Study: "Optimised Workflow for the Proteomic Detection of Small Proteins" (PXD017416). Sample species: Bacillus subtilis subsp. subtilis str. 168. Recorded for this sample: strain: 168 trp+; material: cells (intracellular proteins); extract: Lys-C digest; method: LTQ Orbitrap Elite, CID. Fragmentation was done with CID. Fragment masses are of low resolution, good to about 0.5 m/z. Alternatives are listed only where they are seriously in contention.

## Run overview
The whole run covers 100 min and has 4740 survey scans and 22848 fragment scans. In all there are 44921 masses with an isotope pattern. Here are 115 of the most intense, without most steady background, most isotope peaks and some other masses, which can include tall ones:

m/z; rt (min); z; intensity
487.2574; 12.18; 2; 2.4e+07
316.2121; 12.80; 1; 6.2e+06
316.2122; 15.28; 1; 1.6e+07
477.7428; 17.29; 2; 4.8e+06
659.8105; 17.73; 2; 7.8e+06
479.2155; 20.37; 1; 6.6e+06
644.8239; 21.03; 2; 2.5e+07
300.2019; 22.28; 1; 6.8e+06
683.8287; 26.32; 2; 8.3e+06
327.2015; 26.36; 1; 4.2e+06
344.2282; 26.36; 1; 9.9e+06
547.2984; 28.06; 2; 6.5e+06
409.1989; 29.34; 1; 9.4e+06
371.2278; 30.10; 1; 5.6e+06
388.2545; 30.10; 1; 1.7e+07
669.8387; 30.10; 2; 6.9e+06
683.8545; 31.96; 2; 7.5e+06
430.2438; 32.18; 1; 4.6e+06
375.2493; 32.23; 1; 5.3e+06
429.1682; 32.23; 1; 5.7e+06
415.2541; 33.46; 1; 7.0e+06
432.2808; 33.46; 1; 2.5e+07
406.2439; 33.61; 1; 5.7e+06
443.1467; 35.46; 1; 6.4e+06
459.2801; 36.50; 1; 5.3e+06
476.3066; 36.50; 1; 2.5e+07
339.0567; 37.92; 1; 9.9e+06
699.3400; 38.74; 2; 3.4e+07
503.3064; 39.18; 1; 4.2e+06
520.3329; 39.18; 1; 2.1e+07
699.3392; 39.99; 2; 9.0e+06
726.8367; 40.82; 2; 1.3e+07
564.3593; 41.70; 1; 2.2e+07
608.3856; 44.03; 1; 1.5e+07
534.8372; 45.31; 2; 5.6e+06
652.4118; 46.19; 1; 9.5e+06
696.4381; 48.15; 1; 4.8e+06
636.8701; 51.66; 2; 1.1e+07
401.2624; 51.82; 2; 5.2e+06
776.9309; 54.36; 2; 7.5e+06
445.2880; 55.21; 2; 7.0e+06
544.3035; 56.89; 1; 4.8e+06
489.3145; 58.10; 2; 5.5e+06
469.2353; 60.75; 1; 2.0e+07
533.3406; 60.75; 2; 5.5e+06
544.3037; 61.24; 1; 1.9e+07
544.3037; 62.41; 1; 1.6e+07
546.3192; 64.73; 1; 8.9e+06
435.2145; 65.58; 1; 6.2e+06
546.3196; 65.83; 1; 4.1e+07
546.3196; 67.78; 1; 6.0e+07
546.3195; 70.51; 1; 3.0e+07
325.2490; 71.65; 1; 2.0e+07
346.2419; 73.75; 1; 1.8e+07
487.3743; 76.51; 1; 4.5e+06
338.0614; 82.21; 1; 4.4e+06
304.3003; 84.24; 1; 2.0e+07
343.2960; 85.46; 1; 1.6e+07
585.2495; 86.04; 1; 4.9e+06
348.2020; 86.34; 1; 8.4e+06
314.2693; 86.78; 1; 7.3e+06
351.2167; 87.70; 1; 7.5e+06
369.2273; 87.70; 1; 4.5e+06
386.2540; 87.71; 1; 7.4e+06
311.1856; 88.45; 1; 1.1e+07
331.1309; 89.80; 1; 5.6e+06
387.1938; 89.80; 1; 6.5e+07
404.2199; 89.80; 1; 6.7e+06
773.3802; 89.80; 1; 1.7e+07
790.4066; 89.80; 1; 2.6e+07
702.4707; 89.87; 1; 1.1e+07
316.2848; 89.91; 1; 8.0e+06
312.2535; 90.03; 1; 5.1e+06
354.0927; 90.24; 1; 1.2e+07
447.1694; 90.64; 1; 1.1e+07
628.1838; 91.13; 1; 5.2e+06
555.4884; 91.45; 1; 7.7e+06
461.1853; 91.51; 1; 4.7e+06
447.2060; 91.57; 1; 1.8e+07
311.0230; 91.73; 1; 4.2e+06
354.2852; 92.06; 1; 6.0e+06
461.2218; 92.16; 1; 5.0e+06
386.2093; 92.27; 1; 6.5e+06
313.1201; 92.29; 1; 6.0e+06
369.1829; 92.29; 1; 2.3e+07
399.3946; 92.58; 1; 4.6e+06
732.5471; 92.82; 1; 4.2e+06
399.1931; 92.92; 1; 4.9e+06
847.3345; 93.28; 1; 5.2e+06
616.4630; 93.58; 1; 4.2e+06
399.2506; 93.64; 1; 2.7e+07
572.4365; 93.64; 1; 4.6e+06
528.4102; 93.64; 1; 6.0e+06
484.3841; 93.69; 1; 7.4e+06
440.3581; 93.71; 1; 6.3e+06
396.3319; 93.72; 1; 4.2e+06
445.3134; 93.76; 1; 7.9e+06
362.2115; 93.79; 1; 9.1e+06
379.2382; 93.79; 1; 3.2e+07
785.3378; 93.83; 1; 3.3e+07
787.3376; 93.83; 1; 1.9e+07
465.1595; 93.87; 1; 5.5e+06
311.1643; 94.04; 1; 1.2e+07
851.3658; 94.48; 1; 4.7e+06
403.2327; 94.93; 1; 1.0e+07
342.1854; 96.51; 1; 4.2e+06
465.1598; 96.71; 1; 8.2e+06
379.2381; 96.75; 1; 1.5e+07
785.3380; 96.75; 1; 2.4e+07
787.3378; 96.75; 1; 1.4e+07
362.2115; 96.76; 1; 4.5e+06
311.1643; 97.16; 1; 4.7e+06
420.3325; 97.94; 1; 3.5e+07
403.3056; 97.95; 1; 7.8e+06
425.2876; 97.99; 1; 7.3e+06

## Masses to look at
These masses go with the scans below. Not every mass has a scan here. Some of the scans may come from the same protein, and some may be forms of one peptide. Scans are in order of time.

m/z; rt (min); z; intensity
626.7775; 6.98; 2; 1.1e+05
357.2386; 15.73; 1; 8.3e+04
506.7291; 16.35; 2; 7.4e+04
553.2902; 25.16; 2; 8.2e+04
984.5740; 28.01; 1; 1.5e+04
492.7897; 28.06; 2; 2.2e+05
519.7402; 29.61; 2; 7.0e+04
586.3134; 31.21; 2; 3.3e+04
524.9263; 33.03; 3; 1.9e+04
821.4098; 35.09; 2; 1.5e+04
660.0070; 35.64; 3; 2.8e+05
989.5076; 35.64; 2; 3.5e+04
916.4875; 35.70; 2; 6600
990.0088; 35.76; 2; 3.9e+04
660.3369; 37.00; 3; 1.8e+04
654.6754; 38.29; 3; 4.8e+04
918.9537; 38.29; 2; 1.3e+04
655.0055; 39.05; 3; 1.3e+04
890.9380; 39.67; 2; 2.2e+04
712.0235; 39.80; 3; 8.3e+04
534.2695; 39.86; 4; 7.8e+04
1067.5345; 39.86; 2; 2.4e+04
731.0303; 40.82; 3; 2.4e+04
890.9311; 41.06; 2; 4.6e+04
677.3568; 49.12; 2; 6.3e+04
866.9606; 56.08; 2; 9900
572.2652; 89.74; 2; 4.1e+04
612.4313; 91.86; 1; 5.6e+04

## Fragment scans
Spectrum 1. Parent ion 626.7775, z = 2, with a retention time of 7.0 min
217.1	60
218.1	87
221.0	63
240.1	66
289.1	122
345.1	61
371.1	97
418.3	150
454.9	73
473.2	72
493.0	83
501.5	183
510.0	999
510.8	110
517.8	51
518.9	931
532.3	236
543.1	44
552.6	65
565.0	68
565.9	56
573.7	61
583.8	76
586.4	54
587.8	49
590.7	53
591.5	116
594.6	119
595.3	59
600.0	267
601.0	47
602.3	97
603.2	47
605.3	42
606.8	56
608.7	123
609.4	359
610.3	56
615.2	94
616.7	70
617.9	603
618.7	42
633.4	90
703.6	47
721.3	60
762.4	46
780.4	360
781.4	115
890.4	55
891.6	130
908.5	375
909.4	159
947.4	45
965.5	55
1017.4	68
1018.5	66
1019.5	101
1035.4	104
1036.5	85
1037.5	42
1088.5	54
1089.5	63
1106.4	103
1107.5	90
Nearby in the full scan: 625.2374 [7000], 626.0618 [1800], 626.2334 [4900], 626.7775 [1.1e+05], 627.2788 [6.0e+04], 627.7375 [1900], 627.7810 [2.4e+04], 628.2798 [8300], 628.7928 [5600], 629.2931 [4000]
Fragment matches: {"217.1": "b2+", "218.1": "y2+", "289.1": "y3+", "345.1": "b3+", "418.3": "y4+", "454.9": "y8++", "473.2": "b4+", "510.0": "y9-H2O++", "518.9": "y9++", "532.3": "y5+", "602.3": "b5-H2O+", "617.9": "p-H2O++", "633.4": "y6+", "721.3": "b6+", "762.4": "y7-H2O+", "780.4": "y7+", "781.4": "y7+ isotope", "890.4": "y8-H2O+", "908.5": "y8+", "909.4": "y8+ isotope", "947.4": "b8-NH3+", "1017.4": "b9-H2O+", "1019.5": "y9-NH3+", "1035.4": "b9+", "1036.5": "y9+", "1037.5": "y9+ isotope", "1088.5": "b10-H2O+", "1089.5": "b10-NH3+", "1106.4": "b10+", "1107.5": "b10+ isotope"}
Possible identities: {"SEQQM[Oxidation]TNEAAK": 0.99}
Protein: Coproheme decarboxylase (chdC, P39645)

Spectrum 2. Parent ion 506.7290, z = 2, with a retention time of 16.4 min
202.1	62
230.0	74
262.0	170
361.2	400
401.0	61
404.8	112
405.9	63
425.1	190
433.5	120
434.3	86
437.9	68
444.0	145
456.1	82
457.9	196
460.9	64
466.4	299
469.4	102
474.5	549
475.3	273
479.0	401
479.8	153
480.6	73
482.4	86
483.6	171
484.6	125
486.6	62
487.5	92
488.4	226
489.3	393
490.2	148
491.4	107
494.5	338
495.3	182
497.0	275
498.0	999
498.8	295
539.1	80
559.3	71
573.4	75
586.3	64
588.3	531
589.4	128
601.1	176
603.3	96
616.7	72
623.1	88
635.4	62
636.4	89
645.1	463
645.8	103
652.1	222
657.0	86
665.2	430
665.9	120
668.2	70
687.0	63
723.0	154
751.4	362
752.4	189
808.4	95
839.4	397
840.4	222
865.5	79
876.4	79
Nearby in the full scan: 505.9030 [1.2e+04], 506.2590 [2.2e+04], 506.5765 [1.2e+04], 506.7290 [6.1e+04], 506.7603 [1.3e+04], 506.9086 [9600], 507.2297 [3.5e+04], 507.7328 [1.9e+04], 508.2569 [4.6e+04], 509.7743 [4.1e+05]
Fragment matches: {"262.0": "b2+", "361.2": "y3+", "425.1": "b3+", "498.0": "p-H2O++", "539.1": "b4+", "588.3": "y5+", "589.4": "y5+ isotope", "652.1": "b5+", "751.4": "y6+", "752.4": "y6+ isotope", "808.4": "b6+"}
Possible identities: {"M[Oxidation]NYNIRGE": 0.99}
Protein: Ribosome hibernation promotion factor (yvyD, P28368)

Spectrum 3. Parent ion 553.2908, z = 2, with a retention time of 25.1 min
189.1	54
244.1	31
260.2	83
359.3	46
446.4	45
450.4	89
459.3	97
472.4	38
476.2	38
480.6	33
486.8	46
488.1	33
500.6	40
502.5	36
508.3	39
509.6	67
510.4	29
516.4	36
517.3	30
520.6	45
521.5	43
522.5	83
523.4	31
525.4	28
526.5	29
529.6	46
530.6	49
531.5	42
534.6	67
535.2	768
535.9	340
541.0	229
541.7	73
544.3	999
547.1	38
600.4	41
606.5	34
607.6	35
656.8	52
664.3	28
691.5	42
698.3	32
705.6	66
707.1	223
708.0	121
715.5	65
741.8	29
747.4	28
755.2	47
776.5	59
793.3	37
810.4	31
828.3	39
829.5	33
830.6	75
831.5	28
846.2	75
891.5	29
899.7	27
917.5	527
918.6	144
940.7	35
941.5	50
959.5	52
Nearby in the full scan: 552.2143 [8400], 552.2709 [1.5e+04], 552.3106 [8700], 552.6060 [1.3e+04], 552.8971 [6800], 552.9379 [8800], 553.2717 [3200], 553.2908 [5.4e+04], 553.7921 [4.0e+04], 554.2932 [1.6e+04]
Fragment matches: {"189.1": "b2+", "260.2": "y2+", "359.3": "y3+", "450.4": "y8-H2O++", "459.3": "y8++", "472.4": "y4+", "488.1": "b5-H2O+", "544.3": "p-H2O++", "600.4": "y5+", "715.5": "y6+", "747.4": "b7+", "828.3": "b8-H2O+", "830.6": "y7+", "831.5": "y7+ isotope", "917.5": "y8+", "918.6": "y8+ isotope", "941.5": "b9-H2O+", "959.5": "b9+"}
Possible identities: {"STSDDQLVLK": 0.99}
Protein: Uncharacterized lipoprotein YcdA (ycdA, O34538)

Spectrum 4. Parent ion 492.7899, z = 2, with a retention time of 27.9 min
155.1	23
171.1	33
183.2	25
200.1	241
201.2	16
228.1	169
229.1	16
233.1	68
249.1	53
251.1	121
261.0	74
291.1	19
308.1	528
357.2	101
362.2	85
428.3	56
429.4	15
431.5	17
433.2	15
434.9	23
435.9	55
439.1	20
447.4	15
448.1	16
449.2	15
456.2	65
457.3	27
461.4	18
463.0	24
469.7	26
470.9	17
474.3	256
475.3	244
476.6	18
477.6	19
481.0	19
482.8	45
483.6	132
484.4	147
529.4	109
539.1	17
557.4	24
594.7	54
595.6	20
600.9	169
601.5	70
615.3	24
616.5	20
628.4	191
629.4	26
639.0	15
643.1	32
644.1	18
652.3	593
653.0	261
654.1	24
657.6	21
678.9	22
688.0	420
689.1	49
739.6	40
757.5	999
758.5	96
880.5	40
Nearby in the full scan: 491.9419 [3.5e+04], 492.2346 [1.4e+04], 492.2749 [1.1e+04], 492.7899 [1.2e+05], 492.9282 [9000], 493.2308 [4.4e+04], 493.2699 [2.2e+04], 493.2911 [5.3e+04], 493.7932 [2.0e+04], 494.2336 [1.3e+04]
Fragment matches: {"200.1": "a2+", "228.1": "b2+", "357.2": "b3+", "435.9": "y8++", "456.2": "b4+", "457.3": "b4+ isotope", "483.6": "p-H2O++", "529.4": "y5+", "557.4": "b5+", "628.4": "y6+", "629.4": "y6+ isotope", "739.6": "y7-H2O+", "757.5": "y7+", "758.5": "y7+ isotope"}
Possible identities: {"NIEVTPALK": 0.99}
Protein: Ribosome hibernation promotion factor (yvyD, P28368)

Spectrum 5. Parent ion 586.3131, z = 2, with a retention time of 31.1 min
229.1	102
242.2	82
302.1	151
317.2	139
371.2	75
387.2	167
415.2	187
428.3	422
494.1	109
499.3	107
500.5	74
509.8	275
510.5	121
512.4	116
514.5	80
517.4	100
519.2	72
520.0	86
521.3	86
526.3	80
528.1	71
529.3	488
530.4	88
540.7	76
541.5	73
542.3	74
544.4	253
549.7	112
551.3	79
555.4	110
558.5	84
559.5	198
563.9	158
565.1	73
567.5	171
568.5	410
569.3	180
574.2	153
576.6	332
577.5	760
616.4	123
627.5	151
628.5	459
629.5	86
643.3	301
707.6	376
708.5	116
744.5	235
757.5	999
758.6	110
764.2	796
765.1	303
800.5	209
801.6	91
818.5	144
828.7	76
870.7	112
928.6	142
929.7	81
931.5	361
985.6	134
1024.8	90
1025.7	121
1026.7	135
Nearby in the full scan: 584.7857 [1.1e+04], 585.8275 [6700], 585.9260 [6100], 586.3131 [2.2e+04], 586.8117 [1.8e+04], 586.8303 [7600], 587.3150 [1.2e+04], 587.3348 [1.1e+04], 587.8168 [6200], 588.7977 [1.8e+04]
Against scan 4, this peptide measures about 187.05 Da heavier. Shared peaks include that scan's y5+, y6+ and y7+. Shifted by that mass: that scan's b2+ to 415.2 (b4+ here), b3+ to 544.4 (b5+ here), b4+ to 643.3 (b6+ here), b5+ to 744.5 (b7+ here).
Fragment matches: {"242.2": "y2-H2O+", "302.1": "b3+", "387.2": "a4+", "415.2": "b4+", "428.3": "y4+", "526.3": "b5-H2O+", "529.3": "y5+", "530.4": "y5+ isotope", "544.4": "b5+", "577.5": "p-H2O++", "628.5": "y6+", "629.5": "y6+ isotope", "643.3": "b6+", "744.5": "b7+", "757.5": "y7+", "758.6": "y7+ isotope", "870.7": "y8+", "985.6": "y9+", "1025.7": "b10+"}
Possible identities: {"GEN[Deamidated]IEVTPALK": 0.99}
Protein: Ribosome hibernation promotion factor (yvyD, P28368)

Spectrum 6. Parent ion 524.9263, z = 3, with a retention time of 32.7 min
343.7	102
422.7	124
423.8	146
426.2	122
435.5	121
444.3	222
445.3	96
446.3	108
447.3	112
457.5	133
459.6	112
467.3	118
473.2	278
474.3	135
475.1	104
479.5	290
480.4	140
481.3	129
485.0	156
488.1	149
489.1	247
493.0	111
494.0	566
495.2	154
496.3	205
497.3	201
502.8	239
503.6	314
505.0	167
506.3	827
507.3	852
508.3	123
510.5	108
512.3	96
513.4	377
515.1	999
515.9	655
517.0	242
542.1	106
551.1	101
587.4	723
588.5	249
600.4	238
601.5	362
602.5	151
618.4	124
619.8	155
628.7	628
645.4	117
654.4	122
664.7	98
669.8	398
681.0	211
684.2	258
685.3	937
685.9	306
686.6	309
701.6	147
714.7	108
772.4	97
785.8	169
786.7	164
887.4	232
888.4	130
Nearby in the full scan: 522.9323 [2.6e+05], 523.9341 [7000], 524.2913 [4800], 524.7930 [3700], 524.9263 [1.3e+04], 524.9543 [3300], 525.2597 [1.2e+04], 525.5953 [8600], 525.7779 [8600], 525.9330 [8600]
Fragment matches: {"444.3": "b8++", "473.2": "y4+", "494.0": "b9++", "551.1": "b10++", "587.4": "y5+", "588.5": "y5+ isotope", "600.4": "b11++", "686.6": "y6+", "772.4": "b7+", "887.4": "b8+", "888.4": "b8+ isotope"}
Possible identities: {"FDHSVDADVNVNLK": 0.50}
Protein: Ribosome hibernation promotion factor (yvyD, P28368), if the peptide is right

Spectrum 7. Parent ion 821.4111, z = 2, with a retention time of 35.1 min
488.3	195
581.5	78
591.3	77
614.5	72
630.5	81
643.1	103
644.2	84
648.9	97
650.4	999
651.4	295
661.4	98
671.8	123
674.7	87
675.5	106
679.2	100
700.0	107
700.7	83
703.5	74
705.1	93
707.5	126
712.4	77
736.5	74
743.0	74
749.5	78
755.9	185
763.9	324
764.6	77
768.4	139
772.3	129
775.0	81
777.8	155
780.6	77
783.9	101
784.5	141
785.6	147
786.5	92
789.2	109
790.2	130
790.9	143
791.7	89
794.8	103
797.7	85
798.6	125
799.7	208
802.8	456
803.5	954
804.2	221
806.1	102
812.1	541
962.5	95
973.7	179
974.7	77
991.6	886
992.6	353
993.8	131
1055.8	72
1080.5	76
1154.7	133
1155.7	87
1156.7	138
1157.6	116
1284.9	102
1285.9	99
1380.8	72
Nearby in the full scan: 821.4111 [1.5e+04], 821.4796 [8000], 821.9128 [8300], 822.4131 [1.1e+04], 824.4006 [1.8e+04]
Fragment matches: {"488.3": "y4+", "679.2": "y11++", "707.5": "y12++", "763.9": "y13++", "784.5": "a7+", "812.1": "p-H2O++", "1055.8": "b9+", "1154.7": "b10+", "1155.7": "b10+ isotope", "1156.7": "y9+", "1157.6": "y9+ isotope", "1380.8": "b12+"}
Possible identities: {"DLGSIYYSRVPEDK": 0.99}
Protein: Uncharacterized protein YqaP (yqaP, P45913)

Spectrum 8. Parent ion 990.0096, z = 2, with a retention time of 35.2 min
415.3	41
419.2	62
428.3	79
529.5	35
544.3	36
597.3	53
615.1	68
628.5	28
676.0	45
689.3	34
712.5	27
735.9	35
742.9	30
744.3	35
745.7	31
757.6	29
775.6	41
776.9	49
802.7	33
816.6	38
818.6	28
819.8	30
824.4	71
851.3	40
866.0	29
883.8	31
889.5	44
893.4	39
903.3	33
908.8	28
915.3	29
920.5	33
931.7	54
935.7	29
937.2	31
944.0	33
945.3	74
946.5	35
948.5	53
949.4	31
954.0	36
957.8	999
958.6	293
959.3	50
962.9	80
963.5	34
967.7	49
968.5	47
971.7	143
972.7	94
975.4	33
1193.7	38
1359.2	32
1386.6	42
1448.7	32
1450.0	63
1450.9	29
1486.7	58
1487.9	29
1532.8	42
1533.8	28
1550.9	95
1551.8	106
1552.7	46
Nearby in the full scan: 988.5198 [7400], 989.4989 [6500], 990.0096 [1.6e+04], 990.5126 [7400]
Fragment matches: {"428.3": "y4+", "529.5": "y5+", "628.5": "y6+", "757.6": "y7+", "967.7": "y9-NH3+", "1193.7": "a10+", "1450.0": "b12+", "1450.9": "b12+ isotope", "1532.8": "b13-H2O+", "1550.9": "b13+", "1551.8": "b13+ isotope"}
Possible identities: {"M[Oxidation]NYNIRGENIEVTPALK at M+1": 0.50}
Protein: Ribosome hibernation promotion factor (yvyD, P28368), if the peptide is right

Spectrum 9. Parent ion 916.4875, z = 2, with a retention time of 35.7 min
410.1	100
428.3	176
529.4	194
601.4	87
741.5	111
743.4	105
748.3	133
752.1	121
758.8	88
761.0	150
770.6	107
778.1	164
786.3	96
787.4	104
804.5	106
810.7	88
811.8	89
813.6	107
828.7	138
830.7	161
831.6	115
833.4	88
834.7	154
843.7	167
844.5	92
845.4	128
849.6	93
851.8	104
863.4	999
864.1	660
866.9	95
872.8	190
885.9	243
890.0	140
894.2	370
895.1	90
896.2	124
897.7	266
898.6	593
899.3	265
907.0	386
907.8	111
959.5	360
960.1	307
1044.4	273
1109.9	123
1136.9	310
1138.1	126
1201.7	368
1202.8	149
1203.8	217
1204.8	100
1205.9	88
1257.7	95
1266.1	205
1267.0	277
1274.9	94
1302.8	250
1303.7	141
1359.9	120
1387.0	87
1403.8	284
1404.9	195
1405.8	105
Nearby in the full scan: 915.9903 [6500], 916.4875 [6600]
Fragment matches: none made
Possible identities: none found

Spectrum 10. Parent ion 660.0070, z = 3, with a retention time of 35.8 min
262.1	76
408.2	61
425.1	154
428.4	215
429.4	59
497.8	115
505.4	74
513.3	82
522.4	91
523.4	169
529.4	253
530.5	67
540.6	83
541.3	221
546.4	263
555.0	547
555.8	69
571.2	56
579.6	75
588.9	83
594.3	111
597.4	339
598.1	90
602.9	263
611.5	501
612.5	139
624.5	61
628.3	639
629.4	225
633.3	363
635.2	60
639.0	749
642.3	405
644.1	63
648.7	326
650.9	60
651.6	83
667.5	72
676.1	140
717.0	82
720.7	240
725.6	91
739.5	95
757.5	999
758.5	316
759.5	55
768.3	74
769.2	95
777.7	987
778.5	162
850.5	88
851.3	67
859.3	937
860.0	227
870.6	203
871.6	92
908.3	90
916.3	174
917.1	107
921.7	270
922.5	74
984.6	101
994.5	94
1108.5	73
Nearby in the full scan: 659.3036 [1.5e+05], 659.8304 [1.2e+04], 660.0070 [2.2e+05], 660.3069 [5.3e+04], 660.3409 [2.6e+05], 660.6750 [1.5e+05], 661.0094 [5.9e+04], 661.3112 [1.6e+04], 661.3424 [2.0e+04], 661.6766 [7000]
Against scan 4, this peptide measures about 993.43 Da heavier. Shared peaks include that scan's y5+, y6+ and y7+.
Fragment matches: {"262.1": "b2+", "408.2": "b3-NH3+", "425.1": "b3+", "428.4": "y4+", "429.4": "y4+ isotope", "497.8": "b8++", "529.4": "y5+", "530.5": "y5+ isotope", "555.0": "b9++", "611.5": "b10++", "628.3": "y6+", "629.4": "y6+ isotope", "635.2": "b5-NH3+", "676.1": "b11++", "720.7": "y13++", "725.6": "b12++", "739.5": "y7-H2O+", "757.5": "y7+", "758.5": "y7+ isotope", "777.7": "y14++", "859.3": "y15++", "870.6": "y8+", "871.6": "y8+ isotope", "916.3": "y16++ or b16++", "984.6": "y9+", "994.5": "b8+", "1108.5": "b9+"}
Possible identities: {"M[Oxidation]NYNIRGENIEVTPALK": 0.99}
Protein: Ribosome hibernation promotion factor (yvyD, P28368)

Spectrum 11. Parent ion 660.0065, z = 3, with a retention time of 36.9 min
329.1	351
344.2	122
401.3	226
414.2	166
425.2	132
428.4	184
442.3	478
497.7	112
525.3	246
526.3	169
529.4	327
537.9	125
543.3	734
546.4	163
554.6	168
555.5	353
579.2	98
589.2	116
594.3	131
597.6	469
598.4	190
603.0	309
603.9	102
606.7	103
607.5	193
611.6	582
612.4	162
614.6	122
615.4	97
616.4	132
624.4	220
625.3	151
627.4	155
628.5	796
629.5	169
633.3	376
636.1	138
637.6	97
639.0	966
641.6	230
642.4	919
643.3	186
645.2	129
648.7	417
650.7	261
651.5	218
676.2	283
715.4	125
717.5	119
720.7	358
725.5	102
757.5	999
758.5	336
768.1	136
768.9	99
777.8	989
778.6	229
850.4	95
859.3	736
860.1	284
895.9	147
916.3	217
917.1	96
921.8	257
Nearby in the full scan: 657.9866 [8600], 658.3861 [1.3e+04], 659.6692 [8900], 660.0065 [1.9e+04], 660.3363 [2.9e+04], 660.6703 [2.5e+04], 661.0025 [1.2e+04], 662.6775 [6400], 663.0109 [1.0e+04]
The same precursor as scan 10. The peaks in common include scan 10's b12++, y4+, y5+, y6+, y7+, y13++, y14++ and y15++.
Fragment matches: {"425.2": "b3+", "428.4": "y4+", "497.7": "b8++", "529.4": "y5+", "611.6": "b10++", "628.5": "y6+", "629.5": "y6+ isotope", "720.7": "y13++", "725.5": "b12++", "757.5": "y7+", "758.5": "y7+ isotope", "777.8": "y14++", "859.3": "y15++", "916.3": "y16++ or b16++"}
Possible identities: {"M[Oxidation]NYNIRGENIEVTPALK": 0.99}
Protein: Ribosome hibernation promotion factor (yvyD, P28368)

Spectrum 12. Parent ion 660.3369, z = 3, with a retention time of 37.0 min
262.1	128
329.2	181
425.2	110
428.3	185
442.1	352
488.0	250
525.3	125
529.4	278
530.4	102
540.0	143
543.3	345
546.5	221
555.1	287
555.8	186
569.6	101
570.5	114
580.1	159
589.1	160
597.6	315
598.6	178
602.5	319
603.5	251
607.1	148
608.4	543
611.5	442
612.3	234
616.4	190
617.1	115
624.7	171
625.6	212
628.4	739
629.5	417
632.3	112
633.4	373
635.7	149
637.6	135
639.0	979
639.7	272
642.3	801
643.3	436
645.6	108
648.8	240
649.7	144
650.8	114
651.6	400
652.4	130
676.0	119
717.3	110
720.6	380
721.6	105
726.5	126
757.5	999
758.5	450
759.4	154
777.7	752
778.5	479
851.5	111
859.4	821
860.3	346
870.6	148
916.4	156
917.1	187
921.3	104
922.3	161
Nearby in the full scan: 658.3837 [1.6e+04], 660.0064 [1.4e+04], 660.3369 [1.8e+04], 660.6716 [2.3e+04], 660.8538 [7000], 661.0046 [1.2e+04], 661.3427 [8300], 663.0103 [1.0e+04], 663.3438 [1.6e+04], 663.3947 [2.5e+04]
Relative to scan 10, this peptide measures about 0.99 Da heavier. Shared peaks include scan 10's y4+, y5+, y6+, y7+, y8+, y13++, y14++ and y15++.
Fragment matches: {"262.1": "b2+", "425.2": "b3+", "428.3": "y4+", "529.4": "y5+", "530.4": "y5+ isotope", "628.4": "y6+", "720.6": "y13++", "757.5": "y7+", "758.5": "y7+ isotope", "777.7": "y14++", "859.4": "y15++", "870.6": "y8+"}
Possible identities: {"M[Oxidation]NYN[Deamidated]IRGENIEVTPALK": 0.60, "M[Oxidation]NYNIRGEN[Deamidated]IEVTPALK": 0.30}
Protein: Ribosome hibernation promotion factor (yvyD, P28368)

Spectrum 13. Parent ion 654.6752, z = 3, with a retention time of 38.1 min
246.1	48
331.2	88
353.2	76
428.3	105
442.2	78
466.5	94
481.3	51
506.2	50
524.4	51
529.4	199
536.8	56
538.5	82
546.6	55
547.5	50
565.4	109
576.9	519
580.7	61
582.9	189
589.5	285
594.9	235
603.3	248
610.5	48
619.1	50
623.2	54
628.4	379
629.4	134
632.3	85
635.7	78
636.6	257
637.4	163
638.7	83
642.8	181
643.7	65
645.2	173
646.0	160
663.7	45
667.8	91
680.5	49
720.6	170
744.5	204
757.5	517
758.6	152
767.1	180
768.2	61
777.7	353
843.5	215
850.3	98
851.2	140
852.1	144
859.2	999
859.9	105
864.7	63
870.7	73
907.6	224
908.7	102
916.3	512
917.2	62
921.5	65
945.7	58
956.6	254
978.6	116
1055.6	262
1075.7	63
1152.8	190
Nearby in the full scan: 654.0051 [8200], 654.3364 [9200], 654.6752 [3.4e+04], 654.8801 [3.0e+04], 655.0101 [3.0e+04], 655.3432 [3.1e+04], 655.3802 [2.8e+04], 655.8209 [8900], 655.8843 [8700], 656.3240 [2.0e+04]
Against scan 11, the neutral mass is about 15.99 Da lighter. The peaks in common include that scan's y4+, y5+, y6+, y7+, y13++, y14++ and y15++. Shifted by that mass, divided by the ion's charge: that scan's b10++ to 603.3.
Fragment matches: {"246.1": "b2+", "331.2": "y3+", "428.3": "y4+", "506.2": "b4-NH3+", "529.4": "y5+", "576.9": "y11-H2O++", "603.3": "b10++", "610.5": "y6-H2O+", "628.4": "y6+", "629.4": "y6+ isotope", "667.8": "b11++", "720.6": "y13++", "757.5": "y7+", "758.6": "y7+ isotope", "777.7": "y14++", "852.1": "b15++", "859.2": "y15++", "870.7": "y8+", "916.3": "y16++", "978.6": "b8+"}
Possible identities: {"MNYNIRGENIEVTPALK": 0.99}
Protein: Ribosome hibernation promotion factor (yvyD, P28368)

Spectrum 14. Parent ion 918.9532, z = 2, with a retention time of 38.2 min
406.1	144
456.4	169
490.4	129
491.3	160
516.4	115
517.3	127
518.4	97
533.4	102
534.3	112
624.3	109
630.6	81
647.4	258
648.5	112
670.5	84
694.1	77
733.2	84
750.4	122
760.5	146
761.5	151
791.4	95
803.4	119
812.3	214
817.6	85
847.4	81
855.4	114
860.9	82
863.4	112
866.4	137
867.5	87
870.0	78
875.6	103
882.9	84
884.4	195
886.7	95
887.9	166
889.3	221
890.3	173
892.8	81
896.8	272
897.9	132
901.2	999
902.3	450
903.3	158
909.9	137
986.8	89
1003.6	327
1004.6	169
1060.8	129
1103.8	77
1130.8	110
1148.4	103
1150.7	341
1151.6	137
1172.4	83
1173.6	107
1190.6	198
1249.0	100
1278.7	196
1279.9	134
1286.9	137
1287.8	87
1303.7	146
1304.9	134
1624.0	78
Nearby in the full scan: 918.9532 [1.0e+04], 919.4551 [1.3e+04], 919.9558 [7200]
Fragment matches: {"406.1": "y3+", "516.4": "y4-H2O+", "517.3": "y4-NH3+", "534.3": "y4+", "647.4": "y5+", "648.5": "y5+ isotope", "760.5": "y6+", "761.5": "y12++", "1003.6": "y8+", "1004.6": "y8+ isotope", "1150.7": "y9+", "1151.6": "y9+ isotope", "1173.6": "b10-NH3+", "1190.6": "b10+", "1278.7": "y10+", "1279.9": "y10+ isotope", "1303.7": "b11+", "1304.9": "b11+ isotope"}
Possible identities: {"ITTNEQFNELIQSD[Carbamidomethyl]K": 0.70}
Protein: Thioredoxin-like protein YdbP (ydbP, P96611), if the peptide is right

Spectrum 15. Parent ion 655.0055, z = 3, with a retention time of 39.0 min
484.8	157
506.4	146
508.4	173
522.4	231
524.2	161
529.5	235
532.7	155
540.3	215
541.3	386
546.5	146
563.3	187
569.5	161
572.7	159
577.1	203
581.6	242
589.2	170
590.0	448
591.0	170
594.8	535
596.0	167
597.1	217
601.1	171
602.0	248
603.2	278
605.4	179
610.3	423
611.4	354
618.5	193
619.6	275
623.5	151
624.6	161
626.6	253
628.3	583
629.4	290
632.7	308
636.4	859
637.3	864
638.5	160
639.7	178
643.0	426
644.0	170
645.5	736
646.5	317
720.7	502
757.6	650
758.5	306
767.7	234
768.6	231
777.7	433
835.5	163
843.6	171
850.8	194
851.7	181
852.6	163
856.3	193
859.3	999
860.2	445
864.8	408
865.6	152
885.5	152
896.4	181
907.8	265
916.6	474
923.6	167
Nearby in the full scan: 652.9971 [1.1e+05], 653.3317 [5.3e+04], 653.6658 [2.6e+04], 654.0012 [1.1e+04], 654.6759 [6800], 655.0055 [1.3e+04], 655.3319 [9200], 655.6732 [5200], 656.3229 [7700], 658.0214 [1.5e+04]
Fragment matches: {"524.2": "b4+", "529.5": "y5+", "628.3": "y6+", "629.4": "y6+ isotope", "637.3": "b5+", "638.5": "b5+ isotope", "720.7": "y13++", "757.6": "y7+", "758.5": "y7+ isotope", "916.6": "y16++"}
Possible identities: {"MNYN[Deamidated]IRGENIEVTPALK": 0.45, "MN[Deamidated]YNIRGENIEVTPALK": 0.20, "MNYNIRGEN[Deamidated]IEVTPALK": 0.20}
Protein: Ribosome hibernation promotion factor (yvyD, P28368)

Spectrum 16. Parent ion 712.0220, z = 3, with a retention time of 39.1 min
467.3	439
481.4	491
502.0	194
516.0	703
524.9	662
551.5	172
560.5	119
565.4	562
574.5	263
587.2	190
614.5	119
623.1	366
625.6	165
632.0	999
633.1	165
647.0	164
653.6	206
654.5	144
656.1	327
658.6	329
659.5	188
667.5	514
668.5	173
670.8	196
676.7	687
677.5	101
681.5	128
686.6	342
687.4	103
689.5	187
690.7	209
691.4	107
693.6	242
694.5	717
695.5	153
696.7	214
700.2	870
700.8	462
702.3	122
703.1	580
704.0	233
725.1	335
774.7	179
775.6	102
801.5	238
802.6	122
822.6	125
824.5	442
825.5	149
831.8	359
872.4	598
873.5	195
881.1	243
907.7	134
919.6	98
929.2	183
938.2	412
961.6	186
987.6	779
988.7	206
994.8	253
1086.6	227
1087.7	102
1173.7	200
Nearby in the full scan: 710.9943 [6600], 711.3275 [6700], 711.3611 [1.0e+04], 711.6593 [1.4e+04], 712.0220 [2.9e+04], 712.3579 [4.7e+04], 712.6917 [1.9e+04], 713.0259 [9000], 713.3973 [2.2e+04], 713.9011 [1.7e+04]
Fragment matches: {"481.4": "b7++", "524.9": "b8++", "574.5": "b9++", "587.2": "y5+ or y11++", "632.0": "b10++", "656.1": "y12++", "667.5": "b11++", "686.6": "y6+", "687.4": "y6+ isotope", "725.1": "b12++", "774.7": "b13++", "801.5": "y7+", "802.6": "y7+ isotope", "822.6": "b14-H2O++", "824.5": "b6+", "825.5": "b6+ isotope", "831.8": "b14++", "872.4": "y8+", "873.5": "y8+ isotope", "881.1": "b15++", "938.2": "b16++", "961.6": "b7+", "987.6": "y9+", "988.7": "y9+ isotope", "994.8": "b17++", "1086.6": "y10+", "1087.7": "y10+ isotope", "1173.7": "y11+"}
Possible identities: {"LERYFDHSVDADVNVNLK": 0.99}
Protein: Ribosome hibernation promotion factor (yvyD, P28368)

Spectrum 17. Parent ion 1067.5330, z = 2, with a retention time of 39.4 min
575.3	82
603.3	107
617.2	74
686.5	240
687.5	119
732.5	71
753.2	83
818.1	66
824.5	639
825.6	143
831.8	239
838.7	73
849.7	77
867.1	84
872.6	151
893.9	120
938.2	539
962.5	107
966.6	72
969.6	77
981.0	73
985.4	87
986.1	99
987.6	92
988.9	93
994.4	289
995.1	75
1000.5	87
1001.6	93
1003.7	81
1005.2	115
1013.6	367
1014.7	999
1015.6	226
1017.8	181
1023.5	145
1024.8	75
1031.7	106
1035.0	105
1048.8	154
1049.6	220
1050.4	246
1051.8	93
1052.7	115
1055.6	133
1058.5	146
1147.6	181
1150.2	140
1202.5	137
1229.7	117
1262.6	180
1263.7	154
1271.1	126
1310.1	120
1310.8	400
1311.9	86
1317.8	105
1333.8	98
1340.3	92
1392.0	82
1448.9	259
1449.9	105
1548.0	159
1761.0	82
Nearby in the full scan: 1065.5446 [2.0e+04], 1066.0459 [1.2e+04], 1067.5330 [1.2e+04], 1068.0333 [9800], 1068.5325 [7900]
Same neutral mass as scan 16, at another charge and at about the same time. Shared peaks include scan 16's b6+, b16++, y6+, y8+ and y9+.
Fragment matches: {"686.5": "y6+", "687.5": "y6+ isotope", "824.5": "b6+", "825.6": "b6+ isotope", "872.6": "y8+", "938.2": "b16++", "969.6": "y9-H2O+", "987.6": "y9+", "1031.7": "b8-NH3+", "1048.8": "b8+", "1058.5": "p-H2O++", "1147.6": "b9+", "1262.6": "b10+", "1263.7": "b10+ isotope", "1310.8": "y12+", "1311.9": "y12+ isotope", "1333.8": "b11+", "1448.9": "b12+", "1449.9": "b12+ isotope", "1548.0": "b13+", "1761.0": "b15+"}
Possible identities: {"LERYFDHSVDADVNVNLK": 0.99}
Protein: Ribosome hibernation promotion factor (yvyD, P28368)

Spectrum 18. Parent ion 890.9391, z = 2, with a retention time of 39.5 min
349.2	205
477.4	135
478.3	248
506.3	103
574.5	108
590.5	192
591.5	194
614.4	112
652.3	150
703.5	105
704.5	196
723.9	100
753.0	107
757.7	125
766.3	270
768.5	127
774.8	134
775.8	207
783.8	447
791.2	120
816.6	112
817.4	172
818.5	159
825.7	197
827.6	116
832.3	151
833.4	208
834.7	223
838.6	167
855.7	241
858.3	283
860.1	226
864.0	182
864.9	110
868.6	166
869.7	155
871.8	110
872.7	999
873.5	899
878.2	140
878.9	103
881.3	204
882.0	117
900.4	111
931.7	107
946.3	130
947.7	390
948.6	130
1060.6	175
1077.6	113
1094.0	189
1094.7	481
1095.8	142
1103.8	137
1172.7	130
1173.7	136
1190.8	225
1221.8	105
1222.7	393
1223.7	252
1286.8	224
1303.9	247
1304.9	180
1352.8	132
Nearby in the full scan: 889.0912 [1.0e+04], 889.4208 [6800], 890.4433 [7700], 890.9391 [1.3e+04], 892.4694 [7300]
Fragment matches: {"349.2": "y3+", "478.3": "y4+", "574.5": "y5-NH3+", "591.5": "y5+", "704.5": "y6+", "783.8": "y13++", "816.6": "b7-H2O+ or y7-NH3+", "834.7": "y14++ or b7+", "882.0": "p-H2O++", "947.7": "y8+", "1060.6": "b9-NH3+", "1077.6": "b9+", "1094.7": "y9+", "1095.8": "y9+ isotope", "1172.7": "b10-H2O+", "1173.7": "b10-NH3+", "1190.8": "b10+", "1222.7": "y10+", "1223.7": "y10+ isotope", "1286.8": "b11-NH3+", "1303.9": "b11+", "1304.9": "b11+ isotope"}
Possible identities: {"ITTNEQFNELIQ[Deamidated]SDK": 0.70, "ITTNEQFNELIQSDK at M+1": 0.15}
Protein: Thioredoxin-like protein YdbP (ydbP, P96611)

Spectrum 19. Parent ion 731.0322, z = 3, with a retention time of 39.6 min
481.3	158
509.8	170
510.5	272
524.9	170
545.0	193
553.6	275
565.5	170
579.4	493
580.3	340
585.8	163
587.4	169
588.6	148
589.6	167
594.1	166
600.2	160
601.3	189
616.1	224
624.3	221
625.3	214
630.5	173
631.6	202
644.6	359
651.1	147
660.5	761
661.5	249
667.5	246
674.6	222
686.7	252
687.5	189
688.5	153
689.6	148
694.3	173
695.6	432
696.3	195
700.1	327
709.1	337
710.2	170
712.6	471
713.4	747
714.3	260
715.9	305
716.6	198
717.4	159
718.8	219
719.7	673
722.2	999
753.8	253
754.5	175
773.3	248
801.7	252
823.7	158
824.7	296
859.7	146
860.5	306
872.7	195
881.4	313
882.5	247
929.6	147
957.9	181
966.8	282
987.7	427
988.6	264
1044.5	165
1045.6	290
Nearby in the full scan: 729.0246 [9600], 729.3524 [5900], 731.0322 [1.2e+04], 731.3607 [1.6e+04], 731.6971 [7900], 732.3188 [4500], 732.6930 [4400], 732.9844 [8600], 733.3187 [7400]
Fragment matches: {"553.6": "b8++", "587.4": "y5+ or y11++", "660.5": "b10++", "686.7": "y6+", "713.4": "y13++", "753.8": "b12++", "801.7": "y7+", "872.7": "y8+", "881.4": "b6+", "966.8": "b16++", "987.7": "y9+", "988.6": "y9+ isotope"}
Possible identities: {"LE[Carbamidomethyl]RYFDHSVDADVNVNLK": 0.50, "LERYFD[Carbamidomethyl]HSVDADVNVNLK": 0.10, "LERYFDHSVD[Carbamidomethyl]ADVNVNLK": 0.05}
Protein: Ribosome hibernation promotion factor (yvyD, P28368), if the peptide is right

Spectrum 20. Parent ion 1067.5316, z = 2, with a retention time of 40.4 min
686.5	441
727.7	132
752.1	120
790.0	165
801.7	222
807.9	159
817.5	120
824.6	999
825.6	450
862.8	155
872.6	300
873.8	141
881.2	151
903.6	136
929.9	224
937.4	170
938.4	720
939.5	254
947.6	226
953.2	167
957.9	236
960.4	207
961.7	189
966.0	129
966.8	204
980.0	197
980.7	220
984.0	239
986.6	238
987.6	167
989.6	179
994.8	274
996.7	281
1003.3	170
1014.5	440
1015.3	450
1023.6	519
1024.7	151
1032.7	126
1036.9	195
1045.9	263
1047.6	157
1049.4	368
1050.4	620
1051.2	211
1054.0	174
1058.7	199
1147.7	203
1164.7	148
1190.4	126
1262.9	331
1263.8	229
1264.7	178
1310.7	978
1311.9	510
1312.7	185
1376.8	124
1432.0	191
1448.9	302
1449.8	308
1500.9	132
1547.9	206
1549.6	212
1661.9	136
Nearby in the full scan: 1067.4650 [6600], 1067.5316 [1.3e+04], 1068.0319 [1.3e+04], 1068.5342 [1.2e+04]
Same precursor as scan 17. Recurring here: that scan's b9+, b10+, b12+, b13+, b16++, y6+, y8+ and y12+.
Fragment matches: {"686.5": "y6+", "801.7": "y7+", "824.6": "b6+", "825.6": "b6+ isotope", "872.6": "y8+", "873.8": "y8+ isotope", "938.4": "b16++", "961.7": "b7+", "1058.7": "p-H2O++", "1147.7": "b9+", "1262.9": "b10+", "1263.8": "b10+ isotope", "1310.7": "y12+", "1311.9": "y12+ isotope", "1448.9": "b12+", "1449.8": "b12+ isotope", "1547.9": "b13+", "1661.9": "b14+"}
Possible identities: {"LERYFDHSVDADVNVNLK": 0.99}
Protein: Ribosome hibernation promotion factor (yvyD, P28368)

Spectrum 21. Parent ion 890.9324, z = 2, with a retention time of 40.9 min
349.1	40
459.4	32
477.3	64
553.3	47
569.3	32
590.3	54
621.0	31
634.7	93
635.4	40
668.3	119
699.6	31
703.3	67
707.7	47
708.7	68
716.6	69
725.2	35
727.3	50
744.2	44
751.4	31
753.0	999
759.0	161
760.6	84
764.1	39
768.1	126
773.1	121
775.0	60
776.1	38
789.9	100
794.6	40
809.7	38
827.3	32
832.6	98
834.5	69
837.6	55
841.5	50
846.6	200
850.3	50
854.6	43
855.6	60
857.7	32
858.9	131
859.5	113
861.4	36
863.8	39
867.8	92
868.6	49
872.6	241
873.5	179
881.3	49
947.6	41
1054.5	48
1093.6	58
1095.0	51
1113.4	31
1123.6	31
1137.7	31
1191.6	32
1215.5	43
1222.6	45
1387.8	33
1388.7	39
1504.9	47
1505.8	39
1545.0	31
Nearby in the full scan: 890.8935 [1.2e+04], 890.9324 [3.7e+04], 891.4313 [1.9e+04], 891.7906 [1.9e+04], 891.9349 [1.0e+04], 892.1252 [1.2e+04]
Fragment matches: {"349.1": "y3+", "459.4": "y4-H2O+", "477.3": "y4+", "590.3": "y5+", "703.3": "y6+", "832.6": "y7+", "834.5": "b7+", "947.6": "y8+", "1191.6": "b10+", "1222.6": "y10+"}
Possible identities: {"ITTNEQFN[Deamidated]ELIQSDK": 0.75, "ITTNEQ[Deamidated]FNELIQSDK": 0.15}
Protein: Thioredoxin-like protein YdbP (ydbP, P96611)

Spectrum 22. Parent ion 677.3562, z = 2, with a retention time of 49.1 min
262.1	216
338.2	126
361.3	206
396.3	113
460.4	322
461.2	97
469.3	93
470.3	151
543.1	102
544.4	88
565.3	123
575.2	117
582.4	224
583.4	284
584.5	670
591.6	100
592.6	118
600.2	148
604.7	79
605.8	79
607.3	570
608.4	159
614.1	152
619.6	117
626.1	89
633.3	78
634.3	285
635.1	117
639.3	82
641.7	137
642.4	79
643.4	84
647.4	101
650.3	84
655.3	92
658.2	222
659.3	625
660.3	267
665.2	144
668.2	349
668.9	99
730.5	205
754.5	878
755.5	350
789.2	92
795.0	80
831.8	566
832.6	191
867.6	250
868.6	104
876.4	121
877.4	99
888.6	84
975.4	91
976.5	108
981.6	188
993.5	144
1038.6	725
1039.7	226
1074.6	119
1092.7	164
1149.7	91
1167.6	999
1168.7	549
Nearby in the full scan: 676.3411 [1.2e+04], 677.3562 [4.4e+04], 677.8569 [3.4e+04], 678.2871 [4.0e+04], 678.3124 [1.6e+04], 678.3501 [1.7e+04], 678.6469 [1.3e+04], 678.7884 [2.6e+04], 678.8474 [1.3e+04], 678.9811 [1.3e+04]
Fragment matches: {"262.1": "y2+", "361.3": "y3+", "460.4": "y4+", "461.2": "y4+ isotope", "469.3": "b5-H2O+", "470.3": "b5-NH3+", "582.4": "b6-H2O+", "583.4": "b6-NH3+", "584.5": "y10++", "607.3": "y5+", "608.4": "y5+ isotope", "668.2": "p-H2O++", "754.5": "y6+", "755.5": "y6+ isotope", "867.6": "y7+", "868.6": "y7+ isotope", "976.5": "b9-NH3+", "981.6": "y8+", "993.5": "b9+", "1038.6": "y9+", "1039.7": "y9+ isotope", "1074.6": "b10-H2O+", "1092.7": "b10+", "1167.6": "y10+", "1168.7": "y10+ isotope"}
Possible identities: {"SVEGNLFFVVDK": 0.99}
Protein: Uncharacterized lipoprotein YcdA (ycdA, O34538)

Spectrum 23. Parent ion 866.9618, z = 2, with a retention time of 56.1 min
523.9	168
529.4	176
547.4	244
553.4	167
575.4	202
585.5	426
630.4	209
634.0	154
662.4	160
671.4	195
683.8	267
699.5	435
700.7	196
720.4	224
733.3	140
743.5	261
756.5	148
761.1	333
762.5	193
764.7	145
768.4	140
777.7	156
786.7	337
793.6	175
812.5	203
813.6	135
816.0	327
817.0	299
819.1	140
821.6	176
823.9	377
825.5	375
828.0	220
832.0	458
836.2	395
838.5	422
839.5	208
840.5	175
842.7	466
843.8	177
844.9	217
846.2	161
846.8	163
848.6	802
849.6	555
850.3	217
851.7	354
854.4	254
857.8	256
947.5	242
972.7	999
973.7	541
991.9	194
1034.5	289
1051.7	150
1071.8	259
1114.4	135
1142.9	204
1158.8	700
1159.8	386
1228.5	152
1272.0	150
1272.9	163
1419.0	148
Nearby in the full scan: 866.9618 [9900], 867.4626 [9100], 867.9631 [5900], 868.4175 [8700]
Fragment matches: {"547.4": "a6+", "575.4": "b6+", "585.5": "y5+", "662.4": "b7+", "699.5": "y6+", "700.7": "y6+ isotope", "743.5": "b8-H2O+", "786.7": "y7+", "947.5": "b10+", "972.7": "y9+", "973.7": "y9+ isotope", "1034.5": "b11+", "1071.8": "y10+", "1158.8": "y11+", "1159.8": "y11+ isotope", "1272.0": "y12+", "1419.0": "y13+"}
Possible identities: {"N[Deamidated]GAAFISVVSSNPDLLK": 0.90}
Protein: Aminopeptidase AmpS (ampS, P39762)

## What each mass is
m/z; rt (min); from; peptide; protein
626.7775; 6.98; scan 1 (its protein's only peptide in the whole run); SEQQM[Oxidation]TNEAAK; chdC (rests on one peptide)
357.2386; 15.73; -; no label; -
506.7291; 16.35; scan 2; M[Oxidation]NYNIRGE; yvyD
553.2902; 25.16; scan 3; STSDDQLVLK; ycdA
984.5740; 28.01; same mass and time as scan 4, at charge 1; NIEVTPALK; yvyD
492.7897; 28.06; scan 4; NIEVTPALK; yvyD
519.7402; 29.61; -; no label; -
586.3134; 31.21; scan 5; GEN[Deamidated]IEVTPALK; yvyD
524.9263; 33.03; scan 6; FDHSVDADVNVNLK (uncertain); yvyD, if the peptide is right
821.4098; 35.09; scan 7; DLGSIYYSRVPEDK; yqaP
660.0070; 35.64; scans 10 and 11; M[Oxidation]NYNIRGENIEVTPALK; yvyD
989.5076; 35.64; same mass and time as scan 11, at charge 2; M[Oxidation]NYNIRGENIEVTPALK; yvyD
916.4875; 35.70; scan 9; no label; -
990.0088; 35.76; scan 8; M[Oxidation]NYNIRGENIEVTPALK at M+1 (uncertain); yvyD, if the peptide is right
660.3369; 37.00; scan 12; M[Oxidation]NYN[Deamidated]IRGENIEVTPALK (site uncertain); yvyD
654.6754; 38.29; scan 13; MNYNIRGENIEVTPALK; yvyD
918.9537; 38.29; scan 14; ITTNEQFNELIQSD[Carbamidomethyl]K (uncertain); ydbP, if the peptide is right
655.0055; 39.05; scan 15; MNYN[Deamidated]IRGENIEVTPALK (site uncertain); yvyD
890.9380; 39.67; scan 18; ITTNEQFNELIQ[Deamidated]SDK (uncertain); ydbP
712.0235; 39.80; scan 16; LERYFDHSVDADVNVNLK; yvyD
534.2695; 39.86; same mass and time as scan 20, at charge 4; LERYFDHSVDADVNVNLK; yvyD
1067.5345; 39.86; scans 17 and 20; LERYFDHSVDADVNVNLK; yvyD
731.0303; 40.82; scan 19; LE[Carbamidomethyl]RYFDHSVDADVNVNLK (only a guess); yvyD, if the peptide is right
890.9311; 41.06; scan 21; ITTNEQFN[Deamidated]ELIQSDK (site uncertain); ydbP
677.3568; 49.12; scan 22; SVEGNLFFVVDK; ycdA
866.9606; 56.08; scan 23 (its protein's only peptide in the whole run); N[Deamidated]GAAFISVVSSNPDLLK; ampS (rests on one peptide)
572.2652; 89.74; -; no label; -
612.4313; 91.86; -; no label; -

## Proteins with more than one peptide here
- Scans 2, 4, 5, 10, 11, 12, 13, 15, 16, 17 and 20: 5 peptides of Ribosome hibernation promotion factor (yvyD, P28368). These scans cover residues 1-17 and 27-44 of its 189 residues. Scans 6, 8 and 19 may belong here too.
- Scans 3 and 22: 2 peptides of Uncharacterized lipoprotein YcdA (ycdA, O34538). These scans cover residues 61-70 and 121-132 of its 354 residues.